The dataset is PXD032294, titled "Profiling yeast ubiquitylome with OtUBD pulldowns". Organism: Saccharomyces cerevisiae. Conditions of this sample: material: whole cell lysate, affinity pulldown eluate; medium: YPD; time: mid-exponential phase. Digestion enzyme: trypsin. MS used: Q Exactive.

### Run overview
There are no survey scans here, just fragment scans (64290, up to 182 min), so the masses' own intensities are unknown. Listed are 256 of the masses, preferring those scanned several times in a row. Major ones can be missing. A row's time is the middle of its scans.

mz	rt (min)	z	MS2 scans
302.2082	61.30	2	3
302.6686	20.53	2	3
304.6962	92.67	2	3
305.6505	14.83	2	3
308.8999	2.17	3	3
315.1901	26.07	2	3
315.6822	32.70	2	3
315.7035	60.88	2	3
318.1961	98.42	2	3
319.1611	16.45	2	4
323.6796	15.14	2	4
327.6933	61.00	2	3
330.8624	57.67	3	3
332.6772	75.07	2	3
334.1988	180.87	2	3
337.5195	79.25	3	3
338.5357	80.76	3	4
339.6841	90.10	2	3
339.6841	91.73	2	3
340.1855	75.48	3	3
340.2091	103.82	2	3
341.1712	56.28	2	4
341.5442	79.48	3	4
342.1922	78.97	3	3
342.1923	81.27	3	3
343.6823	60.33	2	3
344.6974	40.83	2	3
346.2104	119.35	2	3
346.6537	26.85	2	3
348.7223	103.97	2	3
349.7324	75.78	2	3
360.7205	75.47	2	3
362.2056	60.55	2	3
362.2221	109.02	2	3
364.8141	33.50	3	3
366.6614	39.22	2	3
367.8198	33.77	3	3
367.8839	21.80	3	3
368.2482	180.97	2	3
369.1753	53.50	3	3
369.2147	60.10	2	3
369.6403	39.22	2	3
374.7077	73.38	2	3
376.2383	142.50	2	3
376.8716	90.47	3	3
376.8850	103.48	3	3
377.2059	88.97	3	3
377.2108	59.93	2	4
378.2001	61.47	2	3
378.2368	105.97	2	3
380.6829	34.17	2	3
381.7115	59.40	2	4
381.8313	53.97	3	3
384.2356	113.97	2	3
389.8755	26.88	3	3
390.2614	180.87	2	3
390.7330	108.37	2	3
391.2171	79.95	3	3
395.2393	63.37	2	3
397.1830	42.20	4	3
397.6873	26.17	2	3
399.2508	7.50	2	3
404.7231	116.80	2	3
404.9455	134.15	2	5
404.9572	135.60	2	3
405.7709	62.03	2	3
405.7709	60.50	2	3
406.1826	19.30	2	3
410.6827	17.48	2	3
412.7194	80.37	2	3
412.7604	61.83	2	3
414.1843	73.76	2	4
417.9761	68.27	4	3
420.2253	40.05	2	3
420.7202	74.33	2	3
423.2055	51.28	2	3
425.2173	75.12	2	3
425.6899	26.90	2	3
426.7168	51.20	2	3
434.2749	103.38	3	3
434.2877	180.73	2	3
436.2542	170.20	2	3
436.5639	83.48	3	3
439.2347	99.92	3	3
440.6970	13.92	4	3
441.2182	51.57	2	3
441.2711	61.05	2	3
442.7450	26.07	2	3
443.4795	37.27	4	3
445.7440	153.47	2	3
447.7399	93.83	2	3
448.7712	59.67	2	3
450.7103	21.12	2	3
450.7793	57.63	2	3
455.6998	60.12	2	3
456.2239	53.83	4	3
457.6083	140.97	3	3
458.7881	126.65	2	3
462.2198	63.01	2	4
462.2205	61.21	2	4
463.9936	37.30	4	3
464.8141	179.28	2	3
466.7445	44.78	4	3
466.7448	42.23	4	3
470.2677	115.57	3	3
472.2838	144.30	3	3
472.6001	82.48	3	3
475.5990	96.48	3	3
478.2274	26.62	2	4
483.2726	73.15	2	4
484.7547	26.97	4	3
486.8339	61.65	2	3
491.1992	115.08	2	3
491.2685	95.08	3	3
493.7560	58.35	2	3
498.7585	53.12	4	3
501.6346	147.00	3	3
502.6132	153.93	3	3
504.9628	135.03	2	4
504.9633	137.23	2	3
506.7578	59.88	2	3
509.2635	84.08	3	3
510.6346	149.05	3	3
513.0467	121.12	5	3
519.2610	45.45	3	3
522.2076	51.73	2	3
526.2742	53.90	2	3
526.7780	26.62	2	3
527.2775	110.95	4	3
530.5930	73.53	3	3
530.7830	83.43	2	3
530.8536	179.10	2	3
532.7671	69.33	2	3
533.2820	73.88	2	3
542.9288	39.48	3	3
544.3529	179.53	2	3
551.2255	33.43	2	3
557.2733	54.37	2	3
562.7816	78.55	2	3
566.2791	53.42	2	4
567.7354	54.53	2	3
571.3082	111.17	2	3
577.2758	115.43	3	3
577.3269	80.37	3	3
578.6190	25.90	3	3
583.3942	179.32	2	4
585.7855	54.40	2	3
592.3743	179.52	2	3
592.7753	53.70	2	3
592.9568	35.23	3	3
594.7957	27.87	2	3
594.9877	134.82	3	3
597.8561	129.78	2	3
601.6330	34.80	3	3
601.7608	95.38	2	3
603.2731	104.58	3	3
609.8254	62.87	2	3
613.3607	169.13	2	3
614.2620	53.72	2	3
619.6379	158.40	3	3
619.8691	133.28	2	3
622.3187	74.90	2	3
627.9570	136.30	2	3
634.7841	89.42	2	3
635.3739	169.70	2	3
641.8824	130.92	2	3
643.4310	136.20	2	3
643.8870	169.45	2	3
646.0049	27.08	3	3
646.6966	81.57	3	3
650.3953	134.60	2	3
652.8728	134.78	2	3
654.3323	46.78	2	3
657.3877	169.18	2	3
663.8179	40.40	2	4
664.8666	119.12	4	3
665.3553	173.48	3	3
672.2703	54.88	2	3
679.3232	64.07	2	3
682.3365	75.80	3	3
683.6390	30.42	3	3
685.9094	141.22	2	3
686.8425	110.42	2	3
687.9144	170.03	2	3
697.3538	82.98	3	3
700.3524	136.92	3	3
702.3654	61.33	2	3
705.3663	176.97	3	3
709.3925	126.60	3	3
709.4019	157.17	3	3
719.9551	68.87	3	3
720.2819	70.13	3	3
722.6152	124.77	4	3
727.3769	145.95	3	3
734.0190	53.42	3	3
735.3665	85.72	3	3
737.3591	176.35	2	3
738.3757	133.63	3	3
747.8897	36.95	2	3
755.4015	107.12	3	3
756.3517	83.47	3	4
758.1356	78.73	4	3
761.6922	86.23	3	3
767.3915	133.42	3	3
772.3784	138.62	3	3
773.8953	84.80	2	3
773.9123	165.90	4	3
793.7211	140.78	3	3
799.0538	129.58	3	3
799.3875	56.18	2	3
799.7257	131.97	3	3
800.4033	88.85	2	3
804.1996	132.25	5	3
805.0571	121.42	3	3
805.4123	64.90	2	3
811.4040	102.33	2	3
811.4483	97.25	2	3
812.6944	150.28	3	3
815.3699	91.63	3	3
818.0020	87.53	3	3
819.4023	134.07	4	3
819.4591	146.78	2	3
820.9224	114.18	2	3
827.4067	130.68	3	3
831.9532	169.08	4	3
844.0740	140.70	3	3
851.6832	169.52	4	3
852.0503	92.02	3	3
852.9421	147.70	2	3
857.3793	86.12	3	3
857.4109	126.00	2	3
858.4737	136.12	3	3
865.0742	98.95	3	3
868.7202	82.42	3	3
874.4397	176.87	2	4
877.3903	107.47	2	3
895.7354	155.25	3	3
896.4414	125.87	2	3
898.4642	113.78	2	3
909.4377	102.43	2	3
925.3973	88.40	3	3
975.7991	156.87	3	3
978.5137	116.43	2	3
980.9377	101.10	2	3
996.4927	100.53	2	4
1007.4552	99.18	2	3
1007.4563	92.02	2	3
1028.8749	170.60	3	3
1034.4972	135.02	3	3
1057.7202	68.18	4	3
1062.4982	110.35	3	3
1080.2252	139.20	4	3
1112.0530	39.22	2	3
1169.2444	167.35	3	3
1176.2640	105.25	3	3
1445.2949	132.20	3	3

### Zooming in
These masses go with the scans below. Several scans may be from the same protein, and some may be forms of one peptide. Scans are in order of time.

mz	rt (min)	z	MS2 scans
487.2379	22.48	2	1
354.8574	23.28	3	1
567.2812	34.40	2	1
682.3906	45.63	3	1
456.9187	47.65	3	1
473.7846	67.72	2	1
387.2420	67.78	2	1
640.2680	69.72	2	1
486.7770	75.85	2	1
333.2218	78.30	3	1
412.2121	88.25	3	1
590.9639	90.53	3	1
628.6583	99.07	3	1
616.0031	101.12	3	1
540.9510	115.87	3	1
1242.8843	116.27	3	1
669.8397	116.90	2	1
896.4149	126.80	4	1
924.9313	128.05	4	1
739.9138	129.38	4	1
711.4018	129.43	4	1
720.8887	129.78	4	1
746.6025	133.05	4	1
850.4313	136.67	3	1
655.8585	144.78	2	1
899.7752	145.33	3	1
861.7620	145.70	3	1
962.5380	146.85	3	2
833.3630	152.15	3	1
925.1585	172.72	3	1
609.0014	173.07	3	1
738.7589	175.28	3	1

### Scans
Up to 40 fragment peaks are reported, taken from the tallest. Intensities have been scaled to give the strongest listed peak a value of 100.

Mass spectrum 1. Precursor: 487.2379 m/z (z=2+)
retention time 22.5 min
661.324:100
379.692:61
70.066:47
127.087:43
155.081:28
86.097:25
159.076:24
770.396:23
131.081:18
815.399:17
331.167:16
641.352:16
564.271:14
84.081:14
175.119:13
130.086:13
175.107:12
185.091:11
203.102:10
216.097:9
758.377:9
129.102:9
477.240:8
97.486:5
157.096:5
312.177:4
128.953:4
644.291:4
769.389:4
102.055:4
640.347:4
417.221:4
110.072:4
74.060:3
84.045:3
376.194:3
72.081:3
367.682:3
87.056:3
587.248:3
Putative peptide: SAGPPSTSNR - near certain
From: Cruciform DNA-recognizing protein 1 (CRP1, P38845)
Fragment ions: y1 (175.12), y3 (376.19), y4 (477.24), y5 (564.27), y6 (661.32), y6++ (331.17), y7 (758.38), y7++ (379.69), y8 (815.40), b2 (159.08), b3 (216.10), a2 (131.08), GP-CO internal (127.09), GP internal (155.08), PS-CO internal (157.10), PS internal (185.09), imm. P (70.07), imm. T (74.06), imm. N (87.06)

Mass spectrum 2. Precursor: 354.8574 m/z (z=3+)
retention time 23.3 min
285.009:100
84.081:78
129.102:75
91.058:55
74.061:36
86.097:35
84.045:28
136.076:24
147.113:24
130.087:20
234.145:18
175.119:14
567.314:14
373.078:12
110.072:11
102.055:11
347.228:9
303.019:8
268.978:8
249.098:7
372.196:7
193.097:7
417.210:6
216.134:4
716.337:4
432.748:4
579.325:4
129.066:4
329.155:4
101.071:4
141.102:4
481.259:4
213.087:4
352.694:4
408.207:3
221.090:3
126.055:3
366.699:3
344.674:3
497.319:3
Putative peptide: TKEHGYLSK - near certain
From: Uncharacterized protein YGR130C (YGR130C, P53278)
Fragment ions: y1 (147.11), y1++ (74.06), y2 (234.15), y3 (347.23), y5 (567.31), y6++ (352.69), y7++ (417.21), y8++ (481.26), b6 (716.34), y1-H2O (129.10), y1-NH3 (130.09), y2-H2O (216.13), y7-H2O++ (408.21), imm. E-H2O (84.05), imm. K-NH3 (84.08), imm. L/I (86.10), imm. E (102.06), imm. H (110.07), imm. Y (136.08)

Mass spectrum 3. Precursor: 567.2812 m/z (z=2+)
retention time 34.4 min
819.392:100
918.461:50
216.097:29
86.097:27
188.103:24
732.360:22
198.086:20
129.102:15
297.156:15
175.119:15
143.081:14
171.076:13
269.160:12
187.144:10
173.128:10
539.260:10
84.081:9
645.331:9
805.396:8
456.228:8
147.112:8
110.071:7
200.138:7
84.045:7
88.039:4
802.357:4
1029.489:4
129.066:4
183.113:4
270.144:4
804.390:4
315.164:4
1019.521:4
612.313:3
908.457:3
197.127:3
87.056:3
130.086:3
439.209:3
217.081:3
Putative peptide: NTVSSNNLER - near certain
From: Protein NSG2 (NSG2, P53898)
Fragment ions: y1 (175.12), y5 (645.33), y6 (732.36), y7 (819.39), y8 (918.46), y9 (1019.52), b2 (216.10), b3 (315.16), y7-NH3 (802.36), b2-H2O (198.09), b3-H2O (297.16), a1 (87.06), a2 (188.10), imm. E-H2O (84.05), imm. L/I (86.10)

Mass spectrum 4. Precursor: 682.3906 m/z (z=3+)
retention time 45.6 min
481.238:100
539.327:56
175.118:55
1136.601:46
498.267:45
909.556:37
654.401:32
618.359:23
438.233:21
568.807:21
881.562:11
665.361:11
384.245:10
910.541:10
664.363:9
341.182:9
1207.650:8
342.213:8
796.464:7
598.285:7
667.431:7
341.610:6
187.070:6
Putative peptide: LRAAK(gg)LAAPENEKPAPVR - long shot
From: Small ribosomal subunit protein uS19 (RPS15, Q01855), if the peptide is right
Fragment ions: y1 (175.12), y5 (539.33), y7 (796.46), y10 (1136.60), y10++ (568.81), y11 (1207.65), b5 (654.40), b6++ (384.25), b8 (909.56), a8 (881.56), PENEK internal (598.29)

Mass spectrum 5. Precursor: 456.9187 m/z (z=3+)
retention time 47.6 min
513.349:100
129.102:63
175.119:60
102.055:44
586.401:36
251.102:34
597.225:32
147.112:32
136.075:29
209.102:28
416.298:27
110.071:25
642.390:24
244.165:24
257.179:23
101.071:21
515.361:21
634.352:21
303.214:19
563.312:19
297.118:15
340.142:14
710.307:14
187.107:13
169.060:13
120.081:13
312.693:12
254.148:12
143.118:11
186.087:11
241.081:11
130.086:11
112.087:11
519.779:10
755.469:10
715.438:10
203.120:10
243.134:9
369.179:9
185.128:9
Putative peptide: AHMVNTEAVIKR - near certain
From: Dolichyl-phosphate beta-glucosyltransferase (ALG5, P40350)
Fragment ions: y1 (175.12), y2 (303.21), y3 (416.30), y4 (515.36), y5 (586.40), y6 (715.44), b2 (209.10), b3 (340.14), imm. E (102.06), imm. H (110.07), imm. R-NH3 (112.09)

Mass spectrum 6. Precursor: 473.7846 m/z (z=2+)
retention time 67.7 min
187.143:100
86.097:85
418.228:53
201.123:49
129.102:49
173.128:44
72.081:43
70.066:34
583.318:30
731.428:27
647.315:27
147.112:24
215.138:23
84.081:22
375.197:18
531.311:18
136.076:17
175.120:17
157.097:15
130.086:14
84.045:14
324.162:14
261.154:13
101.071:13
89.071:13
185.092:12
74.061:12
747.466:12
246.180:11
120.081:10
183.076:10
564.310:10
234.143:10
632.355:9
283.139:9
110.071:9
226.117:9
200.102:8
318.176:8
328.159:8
Putative peptide: TLTVLPSSK picked at isotope +1 - likely
From: GTPase-GDP dissociation stimulator BEM4 (BEM4, P39011), if the peptide is right
Fragment ions: y1 (147.11), y2 (234.14), y4 (418.23), y5 (531.31), y7 (731.43), b2 (215.14), y1-H2O (129.10), y1-NH3 (130.09), a1 (74.06), a2 (187.14), PS-CO internal (157.10), TV-CO internal (173.13), PS internal (185.09), TV internal (201.12), imm. P (70.07), imm. V (72.08), imm. K-NH3 (84.08), imm. L/I (86.10)

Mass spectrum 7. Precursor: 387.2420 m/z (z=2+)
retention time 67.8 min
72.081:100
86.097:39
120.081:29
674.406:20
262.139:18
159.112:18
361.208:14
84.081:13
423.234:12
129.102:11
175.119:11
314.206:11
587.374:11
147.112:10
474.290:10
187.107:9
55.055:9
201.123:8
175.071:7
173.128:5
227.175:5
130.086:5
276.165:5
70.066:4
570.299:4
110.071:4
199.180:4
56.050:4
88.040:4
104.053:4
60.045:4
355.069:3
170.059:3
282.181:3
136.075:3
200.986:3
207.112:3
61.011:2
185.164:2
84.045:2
Putative peptide: VSLLVDK - near certain
From: Vacuolar v-SNARE NYV1 (NYV1, Q12255)
Fragment ions: y1 (147.11), y2 (262.14), y3 (361.21), y4 (474.29), y5 (587.37), y6 (674.41), b2 (187.11), y1-H2O (129.10), y1-NH3 (130.09), b3-H2O (282.18), a2 (159.11), SL-CO internal (173.13), LL-CO internal (199.18), SL internal (201.12), LL internal (227.18), SLL internal (314.21), imm. S (60.05), imm. V (72.08), imm. K-NH3 (84.08), imm. L/I (86.10), imm. D (88.04)

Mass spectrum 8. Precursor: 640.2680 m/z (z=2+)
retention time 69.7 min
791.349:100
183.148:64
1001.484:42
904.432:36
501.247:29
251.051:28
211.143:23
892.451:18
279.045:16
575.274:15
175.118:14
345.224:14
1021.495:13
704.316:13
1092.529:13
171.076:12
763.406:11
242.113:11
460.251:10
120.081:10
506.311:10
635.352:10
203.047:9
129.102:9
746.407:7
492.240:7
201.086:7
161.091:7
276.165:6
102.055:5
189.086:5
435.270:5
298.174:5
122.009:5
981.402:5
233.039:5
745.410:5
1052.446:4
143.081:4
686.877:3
Putative peptide: C(mmts)EPLSEDDVAR - near certain
From: Serine/threonine-protein phosphatase PP2A-1 catalytic subunit (PPH21, P23594) (or a close relative)
Fragment ions: y1 (175.12), y3 (345.22), y4 (460.25), y5 (575.27), y6 (704.32), y7 (791.35), y8 (904.43), y9 (1001.48), y9++ (501.25), b2 (279.05), y9-H2O++ (492.24), a1 (122.01), a2 (251.05), PL-CO internal (183.15), PL internal (211.14), PLS internal (298.17), imm. E (102.06)

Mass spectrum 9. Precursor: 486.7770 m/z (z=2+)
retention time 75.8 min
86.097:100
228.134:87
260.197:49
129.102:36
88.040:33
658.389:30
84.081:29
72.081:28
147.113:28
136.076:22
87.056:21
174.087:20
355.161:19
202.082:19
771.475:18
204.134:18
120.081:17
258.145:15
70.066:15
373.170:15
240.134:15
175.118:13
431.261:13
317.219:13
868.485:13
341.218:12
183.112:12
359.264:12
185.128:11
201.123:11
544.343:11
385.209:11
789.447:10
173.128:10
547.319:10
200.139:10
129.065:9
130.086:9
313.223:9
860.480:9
Putative peptide: NSLNLNLGK - near certain
From: Exocyst complex component SEC15 (SEC15, P22224)
Fragment ions: y1 (147.11), y2 (204.13), y3 (317.22), y4 (431.26), y5 (544.34), y6 (658.39), y7 (771.48), b2 (202.08), y1-H2O (129.10), y1-NH3 (130.09), a1 (87.06), a2 (174.09), LNL internal (341.22), imm. K-NH3 (84.08), imm. L/I (86.10)

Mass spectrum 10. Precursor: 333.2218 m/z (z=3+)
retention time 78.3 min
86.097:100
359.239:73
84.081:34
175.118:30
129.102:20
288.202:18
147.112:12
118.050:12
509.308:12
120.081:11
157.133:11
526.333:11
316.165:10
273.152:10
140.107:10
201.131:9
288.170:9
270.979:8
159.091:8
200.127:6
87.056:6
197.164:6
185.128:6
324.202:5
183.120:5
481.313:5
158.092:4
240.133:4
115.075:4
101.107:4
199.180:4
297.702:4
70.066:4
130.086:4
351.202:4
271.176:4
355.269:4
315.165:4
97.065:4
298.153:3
Putative peptide: KLLNGLAIR - near certain
From: Small ribosomal subunit protein uS3 (RPS3, P05750)
Fragment ions: y1 (175.12), y2 (288.20), y3 (359.24), b3 (355.27), b5 (526.33), y1-NH3 (158.09), y2-NH3 (271.18), b5-NH3 (509.31), a1 (101.11), LA-CO internal (157.13), LA internal (185.13), imm. K-NH3 (84.08), imm. L/I (86.10), imm. N (87.06)

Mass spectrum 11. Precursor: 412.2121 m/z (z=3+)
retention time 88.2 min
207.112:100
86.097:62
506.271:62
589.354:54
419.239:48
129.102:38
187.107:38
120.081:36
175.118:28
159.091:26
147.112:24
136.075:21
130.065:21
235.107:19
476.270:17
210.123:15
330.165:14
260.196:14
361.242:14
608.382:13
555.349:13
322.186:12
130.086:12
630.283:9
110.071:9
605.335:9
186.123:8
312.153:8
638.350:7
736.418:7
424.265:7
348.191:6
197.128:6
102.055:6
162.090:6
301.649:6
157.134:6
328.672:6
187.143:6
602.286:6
Putative peptide: GKEEWVSPFR - near certain
From: Uncharacterized protein YGR130C (YGR130C, P53278)
Fragment ions: y1 (175.12), y2 (322.19), y3 (419.24), y3++ (210.12), y4 (506.27), y5 (605.34), b2 (186.12), b5 (630.28), imm. E (102.06), imm. F (120.08), imm. W (159.09)

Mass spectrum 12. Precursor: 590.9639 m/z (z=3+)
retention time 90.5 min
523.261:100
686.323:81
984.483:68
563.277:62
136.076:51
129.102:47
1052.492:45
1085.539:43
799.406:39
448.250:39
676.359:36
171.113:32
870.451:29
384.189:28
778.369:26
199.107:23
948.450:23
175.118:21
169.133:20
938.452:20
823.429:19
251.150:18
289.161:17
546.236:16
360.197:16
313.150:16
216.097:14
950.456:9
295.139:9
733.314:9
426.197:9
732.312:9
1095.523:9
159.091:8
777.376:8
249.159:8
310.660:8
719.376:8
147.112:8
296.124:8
Putative peptide: IHSGQPVNDFIDTATR - near certain
From: Small ribosomal subunit protein uS3 (RPS3, P05750)
Fragment ions: y1 (175.12), y4 (448.25), y5 (563.28), y6 (676.36), y7 (823.43), y8 (938.45), y9 (1052.49), b2 (251.15), b5 (523.26), b6++ (310.66), b7 (719.38), b7++ (360.20), b9 (948.45), b10 (1095.52), PVND internal (426.20)

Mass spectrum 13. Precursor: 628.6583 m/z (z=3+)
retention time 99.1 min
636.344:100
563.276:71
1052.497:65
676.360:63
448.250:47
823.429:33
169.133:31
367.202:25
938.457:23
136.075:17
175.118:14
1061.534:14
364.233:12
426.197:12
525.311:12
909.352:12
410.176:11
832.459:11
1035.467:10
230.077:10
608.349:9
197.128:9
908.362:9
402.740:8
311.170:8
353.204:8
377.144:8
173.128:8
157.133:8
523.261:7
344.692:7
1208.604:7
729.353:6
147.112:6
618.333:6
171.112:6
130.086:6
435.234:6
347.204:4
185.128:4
Relative to scan 12, the neutral mass is about 113.08 Da heavier. The peaks in common include that scan's y1, y4, y5, y6, y7, y8 and y9. Moved by the same mass, divided by the ion's charge: that scan's b2 to 364.23 (b3 here), b5 to 636.34 (b6 here), b6++ to 367.20 (b7++ here), b7 to 832.46 (b8 here), b9 to 1061.53 (b10 here).
Putative peptide: LIHSGQPVNDFIDTATR - near certain
From: Small ribosomal subunit protein uS3 (RPS3, P05750)
Fragment ions: y1 (175.12), y3 (347.20), y4 (448.25), y5 (563.28), y6 (676.36), y7 (823.43), y8 (938.46), y9 (1052.50), b3 (364.23), b6 (636.34), b7++ (367.20), b8 (832.46), b10 (1061.53), b11 (1208.60), y9-NH3 (1035.47), b6-H2O (618.33), a6 (608.35), PV-CO internal (169.13), PV internal (197.13), ND internal (230.08), PVN internal (311.17), NDF internal (377.14), HSGQ internal (410.18), PVND internal (426.20)

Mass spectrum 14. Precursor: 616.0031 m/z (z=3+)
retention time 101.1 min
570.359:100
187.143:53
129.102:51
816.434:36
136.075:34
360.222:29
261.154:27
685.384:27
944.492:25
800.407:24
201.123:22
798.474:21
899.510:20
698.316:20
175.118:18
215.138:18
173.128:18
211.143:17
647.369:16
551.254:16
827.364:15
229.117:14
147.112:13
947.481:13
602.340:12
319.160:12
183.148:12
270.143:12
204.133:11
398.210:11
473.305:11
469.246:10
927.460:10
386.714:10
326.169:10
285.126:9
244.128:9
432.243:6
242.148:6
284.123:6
Putative peptide: AKKDEEVFTLDPIVNK - near certain
From: Cruciform DNA-recognizing protein 1 (CRP1, P38845)
Fragment ions: y1 (147.11), y2 (261.15), y3 (360.22), y4 (473.31), y5 (570.36), y6 (685.38), y7 (798.47), y8 (899.51), b7 (800.41), b8 (947.48), y1-H2O (129.10), y2-NH3 (244.13), LDP internal (326.17)

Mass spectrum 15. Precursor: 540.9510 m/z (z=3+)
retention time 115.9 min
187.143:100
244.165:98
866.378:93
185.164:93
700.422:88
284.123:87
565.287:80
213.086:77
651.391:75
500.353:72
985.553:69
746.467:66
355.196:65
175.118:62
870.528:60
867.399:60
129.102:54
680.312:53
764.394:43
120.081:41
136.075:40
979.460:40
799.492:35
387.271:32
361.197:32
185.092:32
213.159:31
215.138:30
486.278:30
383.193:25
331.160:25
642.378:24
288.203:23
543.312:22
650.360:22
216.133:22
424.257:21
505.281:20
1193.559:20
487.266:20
Putative peptide: LVSKDVLGEDGFWR - near certain
From: High-affinity methionine permease (MUP1, P50276)
Fragment ions: y1 (175.12), y2 (361.20), y4 (565.29), y5 (680.31), y7 (866.38), y8 (979.46), y10 (1193.56), b2 (213.16), b5 (543.31), b6 (642.38), a2 (185.16), SKD internal (331.16), imm. F (120.08)

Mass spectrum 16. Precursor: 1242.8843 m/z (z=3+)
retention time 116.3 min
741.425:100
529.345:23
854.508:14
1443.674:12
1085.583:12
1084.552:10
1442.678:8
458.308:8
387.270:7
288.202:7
Putative peptide: LKDQIYGQASNFGEDEDNEEDNEDDLPDAAVIR picked at isotope +2 - likely; alternatively LKDQIYGQASNFGEDEDN(deam)EEDNEDDLPDAAVIR picked at isotope +1 - long shot; alternatively LKDQIYGQASN(deam)FGEDEDNEEDNEDDLPDAAVIR picked at isotope +1 - long shot
The extra dalton could be deamidation or an isotope peak.
From: Superficial pseudohyphal growth protein 1 (SFG1, Q12507)
Fragment ions, assuming the first: y2 (288.20), y3 (387.27), y4 (458.31), y5 (529.35), y7 (741.43), y8 (854.51), y10 (1084.55), y13 (1442.68), y13 M+1 (1443.67)

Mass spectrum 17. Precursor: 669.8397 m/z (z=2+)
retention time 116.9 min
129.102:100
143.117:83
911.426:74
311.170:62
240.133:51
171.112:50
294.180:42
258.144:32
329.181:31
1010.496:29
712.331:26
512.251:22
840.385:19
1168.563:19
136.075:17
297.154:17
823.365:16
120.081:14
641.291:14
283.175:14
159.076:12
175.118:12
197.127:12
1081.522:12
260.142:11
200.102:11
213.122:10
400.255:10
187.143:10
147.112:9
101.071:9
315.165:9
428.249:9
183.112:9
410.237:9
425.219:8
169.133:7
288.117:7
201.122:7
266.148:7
Putative peptide: GLSAVAQAESMKF - near certain
From: Small ribosomal subunit protein uS3 (RPS3, P05750)
Fragment ions: y2 (294.18), y3 (425.22), y4 (512.25), y5 (641.29), y6 (712.33), y7 (840.39), y8 (911.43), y9 (1010.50), y10 (1081.52), y11 (1168.56), b2 (171.11), b3 (258.14), b4 (329.18), b5 (428.25), y7-NH3 (823.37), b3-H2O (240.13), b4-H2O (311.17), b5-H2O (410.24), a2 (143.12), a5 (400.26), SA internal (159.08), LS-H2O internal (183.11), AQ internal (200.10), LS internal (201.12), MK internal (260.14), AES internal (288.12), imm. Q (101.07), imm. F (120.08)

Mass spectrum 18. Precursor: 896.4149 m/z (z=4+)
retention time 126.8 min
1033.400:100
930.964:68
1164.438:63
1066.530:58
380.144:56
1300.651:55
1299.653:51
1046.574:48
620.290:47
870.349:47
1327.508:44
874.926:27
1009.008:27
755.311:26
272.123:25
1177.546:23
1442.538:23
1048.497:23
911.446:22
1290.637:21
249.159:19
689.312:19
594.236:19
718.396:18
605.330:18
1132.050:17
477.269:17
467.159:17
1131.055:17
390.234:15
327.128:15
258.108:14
Putative peptide: VYDDTIGDVDTQEDGVIETNIIEHYKSEQEK - very likely
From: High-affinity methionine permease (MUP1, P50276)
Fragment ions: y5 (620.29), y7 (911.45), y8 (1048.50), y9 (1177.55), y10 (1290.64), y15++ (930.96), y17++ (1009.01), y18++ (1066.53), y19++ (1131.06), b5 (594.24), b6-H2O (689.31), GDV internal (272.12)

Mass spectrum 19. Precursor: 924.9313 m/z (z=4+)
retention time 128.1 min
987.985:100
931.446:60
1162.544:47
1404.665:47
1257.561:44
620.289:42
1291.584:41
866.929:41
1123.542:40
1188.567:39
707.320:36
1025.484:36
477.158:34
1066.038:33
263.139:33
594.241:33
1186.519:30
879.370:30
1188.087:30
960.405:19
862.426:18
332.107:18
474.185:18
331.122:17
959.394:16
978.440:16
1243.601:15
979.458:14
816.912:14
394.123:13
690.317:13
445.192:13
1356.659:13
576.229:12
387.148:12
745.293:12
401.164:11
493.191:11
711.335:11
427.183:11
Relative to scan 18, the neutral mass is about 114.07 Da heavier. Recurring here: scan 18's b5 and y5. Shifted by that mass, divided by the ion's charge: scan 18's y8 to 1162.54, y9 to 1291.58, y15++ to 987.99, y17++ to 1066.04, y18++ to 1123.54.
Putative peptide: VYDDTIGDVDTQEDGVIETNIIEHYK(gg)SEQEK - very likely
From: High-affinity methionine permease (MUP1, P50276)
Fragment ions: y5 (620.29), y6 (862.43), y7 (1025.48), y8 (1162.54), y9 (1291.58), y10 (1404.67), y13++ (866.93), y14++ (931.45), y15++ (987.99), y17++ (1066.04), y18++ (1123.54), y19++ (1188.09), b2 (263.14), b4 (493.19), b5 (594.24), b6 (707.32), b8 (879.37), b9 (978.44), y20-NH3++ (1243.60), b5-H2O (576.23), DDT internal (332.11), EQE internal (387.15), YDD internal (394.12), EDGV internal (401.16), DDTI internal (445.19), DTQE internal (474.19)

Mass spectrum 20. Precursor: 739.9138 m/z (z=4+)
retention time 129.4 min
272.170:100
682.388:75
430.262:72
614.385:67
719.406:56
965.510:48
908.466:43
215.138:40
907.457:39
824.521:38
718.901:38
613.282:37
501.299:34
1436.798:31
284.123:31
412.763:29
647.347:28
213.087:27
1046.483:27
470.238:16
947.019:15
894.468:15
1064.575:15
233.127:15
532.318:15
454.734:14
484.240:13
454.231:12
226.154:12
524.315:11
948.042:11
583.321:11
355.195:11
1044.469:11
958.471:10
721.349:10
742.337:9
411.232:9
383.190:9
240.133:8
Putative peptide: TGPK(gg)ALPDAVTIIEPKEEEPILAPSVK - long shot
From: Small ribosomal subunit protein uS3 (RPS3, P05750), if the peptide is right
Fragment ions: y4 (430.26), y5 (501.30), y6 (614.39), y8 (824.52), y8++ (412.76), y13 (1436.80), y13++ (718.90), y17++ (947.02), b6 (682.39), b8 (894.47), b9 (965.51), b10 (1064.58), b11++ (583.32), PD internal (213.09), TI internal (215.14), PK internal (226.15), PDA internal (284.12), EPK internal (355.20), PDAV internal (383.19), PK(gg)A internal (411.23), EPKE internal (484.24), PK(gg)AL internal (524.32), PKEEE internal (613.28), y13++ M+1 (719.41)

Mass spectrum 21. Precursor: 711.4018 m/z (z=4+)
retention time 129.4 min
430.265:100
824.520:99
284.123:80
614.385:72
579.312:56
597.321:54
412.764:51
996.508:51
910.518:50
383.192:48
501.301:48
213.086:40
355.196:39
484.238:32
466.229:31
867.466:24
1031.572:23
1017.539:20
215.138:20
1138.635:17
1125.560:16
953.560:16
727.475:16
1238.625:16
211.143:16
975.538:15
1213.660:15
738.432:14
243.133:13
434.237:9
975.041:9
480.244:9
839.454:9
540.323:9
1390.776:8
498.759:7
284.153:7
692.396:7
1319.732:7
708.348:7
Putative peptide: TGPKALPDAVTIIEPKEEEPILAPSVK - toss-up
From: Small ribosomal subunit protein uS3 (RPS3, P05750), if the peptide is right
Fragment ions: y4 (430.27), y5 (501.30), y6 (614.39), y7 (727.48), y8 (824.52), y8++ (412.76), y9 (953.56), y11-H2O++ (597.32), PDA internal (284.12), EPK internal (355.20), PDAV internal (383.19), EPKE internal (484.24)

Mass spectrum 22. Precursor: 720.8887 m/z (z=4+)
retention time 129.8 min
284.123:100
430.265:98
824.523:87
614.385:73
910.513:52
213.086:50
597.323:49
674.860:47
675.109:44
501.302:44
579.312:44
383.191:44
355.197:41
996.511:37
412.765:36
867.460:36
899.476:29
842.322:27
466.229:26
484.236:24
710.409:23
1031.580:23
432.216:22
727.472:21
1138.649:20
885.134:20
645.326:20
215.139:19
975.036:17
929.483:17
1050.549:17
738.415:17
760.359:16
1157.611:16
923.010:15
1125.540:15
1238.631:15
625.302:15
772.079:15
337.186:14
Putative peptide: TGPKALPDAVTIIEPKEEEPILAPSVK plus a calcium ion in place of two protons (+37.947 Da), site not determined - toss-up
From: Small ribosomal subunit protein uS3 (RPS3, P05750), if the peptide is right
Fragment ions: y4 (430.27), y5 (501.30), y6 (614.39), y7 (727.47), y8 (824.52), y8++ (412.77), y11++ (625.30), PDA internal (284.12), EPK-H2O internal (337.19), EPK internal (355.20), PDAV internal (383.19), PDAVT internal (484.24), PDAVTI internal (597.32)

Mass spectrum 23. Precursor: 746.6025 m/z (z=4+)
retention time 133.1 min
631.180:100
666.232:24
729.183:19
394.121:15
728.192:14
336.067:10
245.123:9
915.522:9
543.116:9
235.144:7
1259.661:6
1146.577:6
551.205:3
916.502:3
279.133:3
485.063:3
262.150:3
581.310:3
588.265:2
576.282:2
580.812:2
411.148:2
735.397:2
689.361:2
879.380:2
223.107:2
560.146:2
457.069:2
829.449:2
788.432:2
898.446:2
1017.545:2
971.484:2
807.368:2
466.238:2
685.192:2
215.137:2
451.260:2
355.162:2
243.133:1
Putative peptide: VYDDTIGDVDTQEDGVIETNIIEHYK picked at isotope +2 - very likely
From: High-affinity methionine permease (MUP1, P50276)
Fragment ions: y4 (576.28), y5 (689.36), y7 (916.50), y8 (1017.55), y9 (1146.58), y10 (1259.66), b8 (879.38), a2 (235.14)

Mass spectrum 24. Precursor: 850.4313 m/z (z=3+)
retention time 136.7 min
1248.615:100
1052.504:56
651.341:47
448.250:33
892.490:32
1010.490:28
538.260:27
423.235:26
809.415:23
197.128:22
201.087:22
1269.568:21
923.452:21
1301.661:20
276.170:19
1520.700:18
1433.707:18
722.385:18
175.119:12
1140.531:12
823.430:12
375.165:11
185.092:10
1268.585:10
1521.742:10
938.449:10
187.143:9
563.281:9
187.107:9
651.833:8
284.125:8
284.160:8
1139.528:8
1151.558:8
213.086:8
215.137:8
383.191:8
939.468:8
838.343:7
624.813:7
Compared with scan 13, the neutral mass is about 665.32 Da heavier. The peaks in common include scan 13's y1, y4, y5, y7, y8 and y9. Moved by the same mass: that scan's b6 to 1301.66 (b12 here).
Putative peptide: KFADGFLIHSGQPVNDFIDTATR - near certain
From: Small ribosomal subunit protein uS3 (RPS3, P05750)
Fragment ions: y1 (175.12), y4 (448.25), y5 (563.28), y7 (823.43), y8 (938.45), y9 (1052.50), y10 (1151.56), y11 (1248.62), y11++ (624.81), y13 (1433.71), b2 (276.17), b8 (892.49), b12 (1301.66), b12++ (651.34), PV internal (197.13)

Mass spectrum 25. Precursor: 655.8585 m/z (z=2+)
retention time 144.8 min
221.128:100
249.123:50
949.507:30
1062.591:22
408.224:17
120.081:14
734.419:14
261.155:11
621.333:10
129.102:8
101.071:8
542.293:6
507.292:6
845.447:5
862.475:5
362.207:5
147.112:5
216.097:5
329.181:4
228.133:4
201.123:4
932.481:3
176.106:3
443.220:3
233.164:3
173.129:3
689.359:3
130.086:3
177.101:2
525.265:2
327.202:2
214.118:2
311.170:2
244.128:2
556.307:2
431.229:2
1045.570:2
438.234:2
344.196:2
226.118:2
Putative peptide: TFLSQLNVFNK - near certain
From: High-affinity methionine permease (MUP1, P50276)
Fragment ions: y1 (147.11), y2 (261.16), y3 (408.22), y4 (507.29), y5 (621.33), y5++ (311.17), y6 (734.42), y7 (862.48), y8 (949.51), y9 (1062.59), b2 (249.12), b3 (362.21), y1-H2O (129.10), y1-NH3 (130.09), y2-NH3 (244.13), y7-NH3 (845.45), y8-NH3 (932.48), y9-NH3 (1045.57), b3-H2O (344.20), b4-H2O (431.23), a2 (221.13), LS-CO internal (173.13), LS internal (201.12), NV internal (214.12), SQ internal (216.10), LN internal (228.13), LNV internal (327.20), LSQ internal (329.18), imm. Q (101.07), imm. F (120.08)

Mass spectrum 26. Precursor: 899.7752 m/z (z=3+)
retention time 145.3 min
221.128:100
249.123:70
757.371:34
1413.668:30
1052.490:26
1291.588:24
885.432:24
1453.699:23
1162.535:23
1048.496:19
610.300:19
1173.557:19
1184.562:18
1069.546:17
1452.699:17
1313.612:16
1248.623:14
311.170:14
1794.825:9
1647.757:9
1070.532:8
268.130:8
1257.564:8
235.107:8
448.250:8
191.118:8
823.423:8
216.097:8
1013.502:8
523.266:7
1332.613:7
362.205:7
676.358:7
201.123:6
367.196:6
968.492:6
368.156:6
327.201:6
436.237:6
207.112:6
Compared with scan 25, the neutral mass is about 1386.60 Da heavier. Shared peaks include that scan's b2 and b3. Shifted by that mass: that scan's y2 to 1647.76 (y13 here), y3 to 1794.83 (y14 here).
Putative peptide: TFLSQLNVFNK(gg)ENYQFSSSTTK - very likely
From: High-affinity methionine permease (MUP1, P50276)
Fragment ions: y4 (436.24), y5 (523.27), y6 (610.30), y7 (757.37), y8 (885.43), y9 (1048.50), y10 (1162.54), y11 (1291.59), y13 (1647.76), y14 (1794.83), b2 (249.12), b3 (362.21), y17-NH3++ (1052.49), a2 (221.13), LS internal (201.12), FS-CO internal (207.11), SQ internal (216.10), FS internal (235.11), LNV internal (327.20)

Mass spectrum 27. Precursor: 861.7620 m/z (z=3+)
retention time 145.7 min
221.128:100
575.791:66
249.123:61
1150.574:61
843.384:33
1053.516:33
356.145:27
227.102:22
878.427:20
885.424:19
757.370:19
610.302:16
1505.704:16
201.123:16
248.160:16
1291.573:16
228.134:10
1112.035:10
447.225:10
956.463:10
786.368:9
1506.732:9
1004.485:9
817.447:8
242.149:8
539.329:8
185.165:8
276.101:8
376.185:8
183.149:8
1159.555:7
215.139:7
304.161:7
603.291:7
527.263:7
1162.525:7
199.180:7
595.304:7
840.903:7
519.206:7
Compared with scan 26, the neutral mass is about 114.04 Da lighter. The peaks in common include scan 26's b2, y6, y7, y8, y10 and y11.
Putative peptide: TFLSQLNVFNKENYQFSSSTTK - very likely
From: High-affinity methionine permease (MUP1, P50276)
Fragment ions: y2 (248.16), y6 (610.30), y7 (757.37), y8 (885.42), y10 (1162.53), y11 (1291.57), y14++ (840.90), b2 (249.12), b20-H2O++ (1159.56), a2 (221.13)
Probable co-eluting peptide: LFDAIVTGVYPEEPPLGGGSSTSYK [z=3] - b3 (376.19), b4 (447.23), b8 (817.45), y9 (843.38), y10 (956.46), y11 (1053.52), y12 (1150.57), y15 (1505.70)

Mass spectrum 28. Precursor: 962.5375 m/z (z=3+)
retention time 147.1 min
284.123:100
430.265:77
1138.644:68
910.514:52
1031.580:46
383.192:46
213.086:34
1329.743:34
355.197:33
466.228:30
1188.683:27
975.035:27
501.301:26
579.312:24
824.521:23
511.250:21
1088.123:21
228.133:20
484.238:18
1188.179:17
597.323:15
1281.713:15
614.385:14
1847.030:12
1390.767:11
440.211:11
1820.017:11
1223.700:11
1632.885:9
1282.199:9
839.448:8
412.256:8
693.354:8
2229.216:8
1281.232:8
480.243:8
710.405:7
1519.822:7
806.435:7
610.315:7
Putative peptide: TGPK(carb)ALPDAVTIIEPKEEEPILAPSVK - long shot
From: Small ribosomal subunit protein uS3 (RPS3, P05750), if the peptide is right
Fragment ions: y4 (430.27), y5 (501.30), y6 (614.39), y8 (824.52), y4-H2O (412.26), y11-H2O++ (597.32), a3 (228.13)

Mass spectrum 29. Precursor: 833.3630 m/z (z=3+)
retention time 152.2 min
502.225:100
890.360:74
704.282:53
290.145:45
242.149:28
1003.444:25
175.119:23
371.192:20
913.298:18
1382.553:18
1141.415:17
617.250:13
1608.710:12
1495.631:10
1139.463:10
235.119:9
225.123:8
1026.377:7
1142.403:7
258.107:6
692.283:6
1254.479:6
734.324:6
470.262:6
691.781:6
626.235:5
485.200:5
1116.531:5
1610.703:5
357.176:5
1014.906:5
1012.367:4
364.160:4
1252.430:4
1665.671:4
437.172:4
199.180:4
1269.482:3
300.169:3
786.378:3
Putative peptide: IQEVPHEGPMC(mmts)DLLWSDPDDR - near certain
From: Serine/threonine-protein phosphatase PP2A-1 catalytic subunit (PPH21, P23594) (or a close relative)
Fragment ions: y1 (175.12), y2 (290.15), y4 (502.23), y5 (617.25), y6 (704.28), y7 (890.36), y8 (1003.44), y9 (1116.53), y14 (1665.67), y17++ (1014.91), b2 (242.15), b3 (371.19), b4 (470.26), b12 (1382.55), b12++ (691.78), b13 (1495.63), b14 (1608.71), y4-NH3 (485.20), y7-NH3++ (437.17), b2-NH3 (225.12), PH internal (235.12), QE internal (258.11), LW internal (300.17), QEV internal (357.18), PHE internal (364.16), b12++ M+1 (692.28)

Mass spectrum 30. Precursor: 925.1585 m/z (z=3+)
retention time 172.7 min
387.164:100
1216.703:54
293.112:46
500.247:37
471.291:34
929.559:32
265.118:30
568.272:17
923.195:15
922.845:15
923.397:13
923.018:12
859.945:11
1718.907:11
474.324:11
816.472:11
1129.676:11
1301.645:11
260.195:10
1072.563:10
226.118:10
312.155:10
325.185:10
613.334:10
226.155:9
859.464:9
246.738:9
Putative peptide: EYLPQINDIDNQISSLLNEVTIIK picked at isotope +1 - toss-up; alternatively EYLPQINDIDN(deam)QISSLLNEVTIIK - long shot; alternatively EYLPQIN(deam)DIDNQISSLLNEVTIIK - long shot
The extra dalton could be deamidation or an isotope peak.
From: Uncharacterized protein YGR130C (YGR130C, P53278)
Fragment ions, assuming the first: y2 (260.20), y4 (474.32), y7 (816.47), y8 (929.56), y10 (1129.68), y11 (1216.70), b2 (293.11), a2 (265.12), PQIND internal (568.27)

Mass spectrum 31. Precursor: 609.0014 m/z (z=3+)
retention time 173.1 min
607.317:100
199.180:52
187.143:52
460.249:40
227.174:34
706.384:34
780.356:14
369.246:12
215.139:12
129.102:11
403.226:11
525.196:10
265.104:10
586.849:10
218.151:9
Putative peptide: LILAADFFDIVFGGQAK - very likely
From: High-affinity methionine permease (MUP1, P50276)
Fragment ions: y2 (218.15), y4 (403.23), y5 (460.25), y6 (607.32), y7 (706.38), b2 (227.17), y1-H2O (129.10), a2 (199.18), ILAA internal (369.25), DFFD internal (525.20)

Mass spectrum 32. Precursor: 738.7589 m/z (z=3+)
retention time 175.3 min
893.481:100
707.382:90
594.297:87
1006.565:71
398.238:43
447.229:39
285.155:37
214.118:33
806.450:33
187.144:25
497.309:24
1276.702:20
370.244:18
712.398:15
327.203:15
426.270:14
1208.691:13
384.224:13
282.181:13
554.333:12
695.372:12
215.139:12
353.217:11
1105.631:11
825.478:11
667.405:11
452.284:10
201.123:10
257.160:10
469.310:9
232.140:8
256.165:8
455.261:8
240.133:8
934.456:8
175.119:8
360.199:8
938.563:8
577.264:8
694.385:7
Putative peptide: AAAALVGLSALGNVLSVIFSQGR - near certain
From: High-affinity methionine permease (MUP1, P50276)
Fragment ions: y1 (175.12), y2 (232.14), y3 (360.20), y4 (447.23), y5 (594.30), y6 (707.38), y7 (806.45), y8 (893.48), y9 (1006.57), y10 (1105.63), y12 (1276.70), b3 (214.12), b4 (285.16), b5 (398.24), b6 (497.31), b7 (554.33), b8 (667.41), b10 (825.48), b11 (938.56), b14 (1208.69), a4 (257.16), a5 (370.24), a6 (469.31), LS internal (201.12), AAL internal (256.17), NVL internal (327.20), LGNV internal (384.22)

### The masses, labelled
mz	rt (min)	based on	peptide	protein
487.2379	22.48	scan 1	SAGPPSTSNR	CRP1
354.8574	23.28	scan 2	TKEHGYLSK	YGR130C
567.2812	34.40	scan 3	NTVSSNNLER	NSG2
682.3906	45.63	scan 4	LRAAK(gg)LAAPENEKPAPVR (only a guess)	RPS15, if the peptide is right
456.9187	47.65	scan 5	AHMVNTEAVIKR	ALG5
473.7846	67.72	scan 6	TLTVLPSSK picked at isotope +1 (uncertain)	BEM4, if the peptide is right
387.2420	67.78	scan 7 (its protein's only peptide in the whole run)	VSLLVDK	NYV1 (rests on one peptide)
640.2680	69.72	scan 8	C(mmts)EPLSEDDVAR	PPH21 (or a close relative)
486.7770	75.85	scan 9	NSLNLNLGK	SEC15
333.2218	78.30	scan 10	KLLNGLAIR	RPS3
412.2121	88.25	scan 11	GKEEWVSPFR	YGR130C
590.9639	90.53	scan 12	IHSGQPVNDFIDTATR	RPS3
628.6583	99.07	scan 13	LIHSGQPVNDFIDTATR	RPS3
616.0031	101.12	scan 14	AKKDEEVFTLDPIVNK	CRP1
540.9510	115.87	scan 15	LVSKDVLGEDGFWR	MUP1
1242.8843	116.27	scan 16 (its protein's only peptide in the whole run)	LKDQIYGQASNFGEDEDNEEDNEDDLPDAAVIR picked at isotope +2 (uncertain)	SFG1 (rests on one peptide)
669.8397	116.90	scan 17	GLSAVAQAESMKF	RPS3
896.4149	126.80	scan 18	VYDDTIGDVDTQEDGVIETNIIEHYKSEQEK	MUP1
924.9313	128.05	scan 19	VYDDTIGDVDTQEDGVIETNIIEHYK(gg)SEQEK	MUP1
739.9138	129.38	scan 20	TGPK(gg)ALPDAVTIIEPKEEEPILAPSVK (only a guess)	RPS3, if the peptide is right
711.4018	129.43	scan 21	TGPKALPDAVTIIEPKEEEPILAPSVK (uncertain)	RPS3, if the peptide is right
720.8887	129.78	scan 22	TGPKALPDAVTIIEPKEEEPILAPSVK plus a calcium ion in place of two protons (+37.947 Da), site not determined (only a guess)	RPS3, if the peptide is right
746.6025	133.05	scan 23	VYDDTIGDVDTQEDGVIETNIIEHYK picked at isotope +2	MUP1
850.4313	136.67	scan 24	KFADGFLIHSGQPVNDFIDTATR	RPS3
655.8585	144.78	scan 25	TFLSQLNVFNK	MUP1
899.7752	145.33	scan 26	TFLSQLNVFNK(gg)ENYQFSSSTTK	MUP1
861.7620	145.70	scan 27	TFLSQLNVFNKENYQFSSSTTK	MUP1
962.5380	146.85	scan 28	TGPK(carb)ALPDAVTIIEPKEEEPILAPSVK (only a guess)	RPS3, if the peptide is right
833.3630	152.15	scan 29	IQEVPHEGPMC(mmts)DLLWSDPDDR	PPH21 (or a close relative)
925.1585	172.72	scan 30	EYLPQINDIDNQISSLLNEVTIIK picked at isotope +1 (uncertain)	YGR130C
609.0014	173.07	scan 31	LILAADFFDIVFGGQAK	MUP1
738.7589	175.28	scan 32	AAAALVGLSALGNVLSVIFSQGR	MUP1

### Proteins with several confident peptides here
- Scans 1 and 14: 2 peptides of Cruciform DNA-recognizing protein 1 (CRP1, P38845). These scans cover residues 119-128 and 358-373 of its 465 residues.
- Scans 2, 11 and 30: 3 peptides of Uncharacterized protein YGR130C (YGR130C, P53278). These scans cover residues 49-58, 411-419 and 621-644 of its 816 residues.
- Scans 8 and 29: 2 peptides of Serine/threonine-protein phosphatase PP2A-1 catalytic subunit (PPH21, P23594). These scans cover residues 80-90 and 246-266 of its 369 residues. Each could also come from a close relative.
- Scans 10, 12, 13, 17 and 24: 5 peptides of Small ribosomal subunit protein uS3 (RPS3, P05750). These scans cover residues 95-116 and 151-173 of its 240 residues. Scans 20, 21, 22 and 28 may belong here too.
- Scans 15, 18, 19, 23, 25, 26, 27, 31 and 32: 7 peptides of High-affinity methionine permease (MUP1, P50276). These scans cover residues 6-27, 323-339, 341-363, 523-536 and 542-572 of its 574 residues.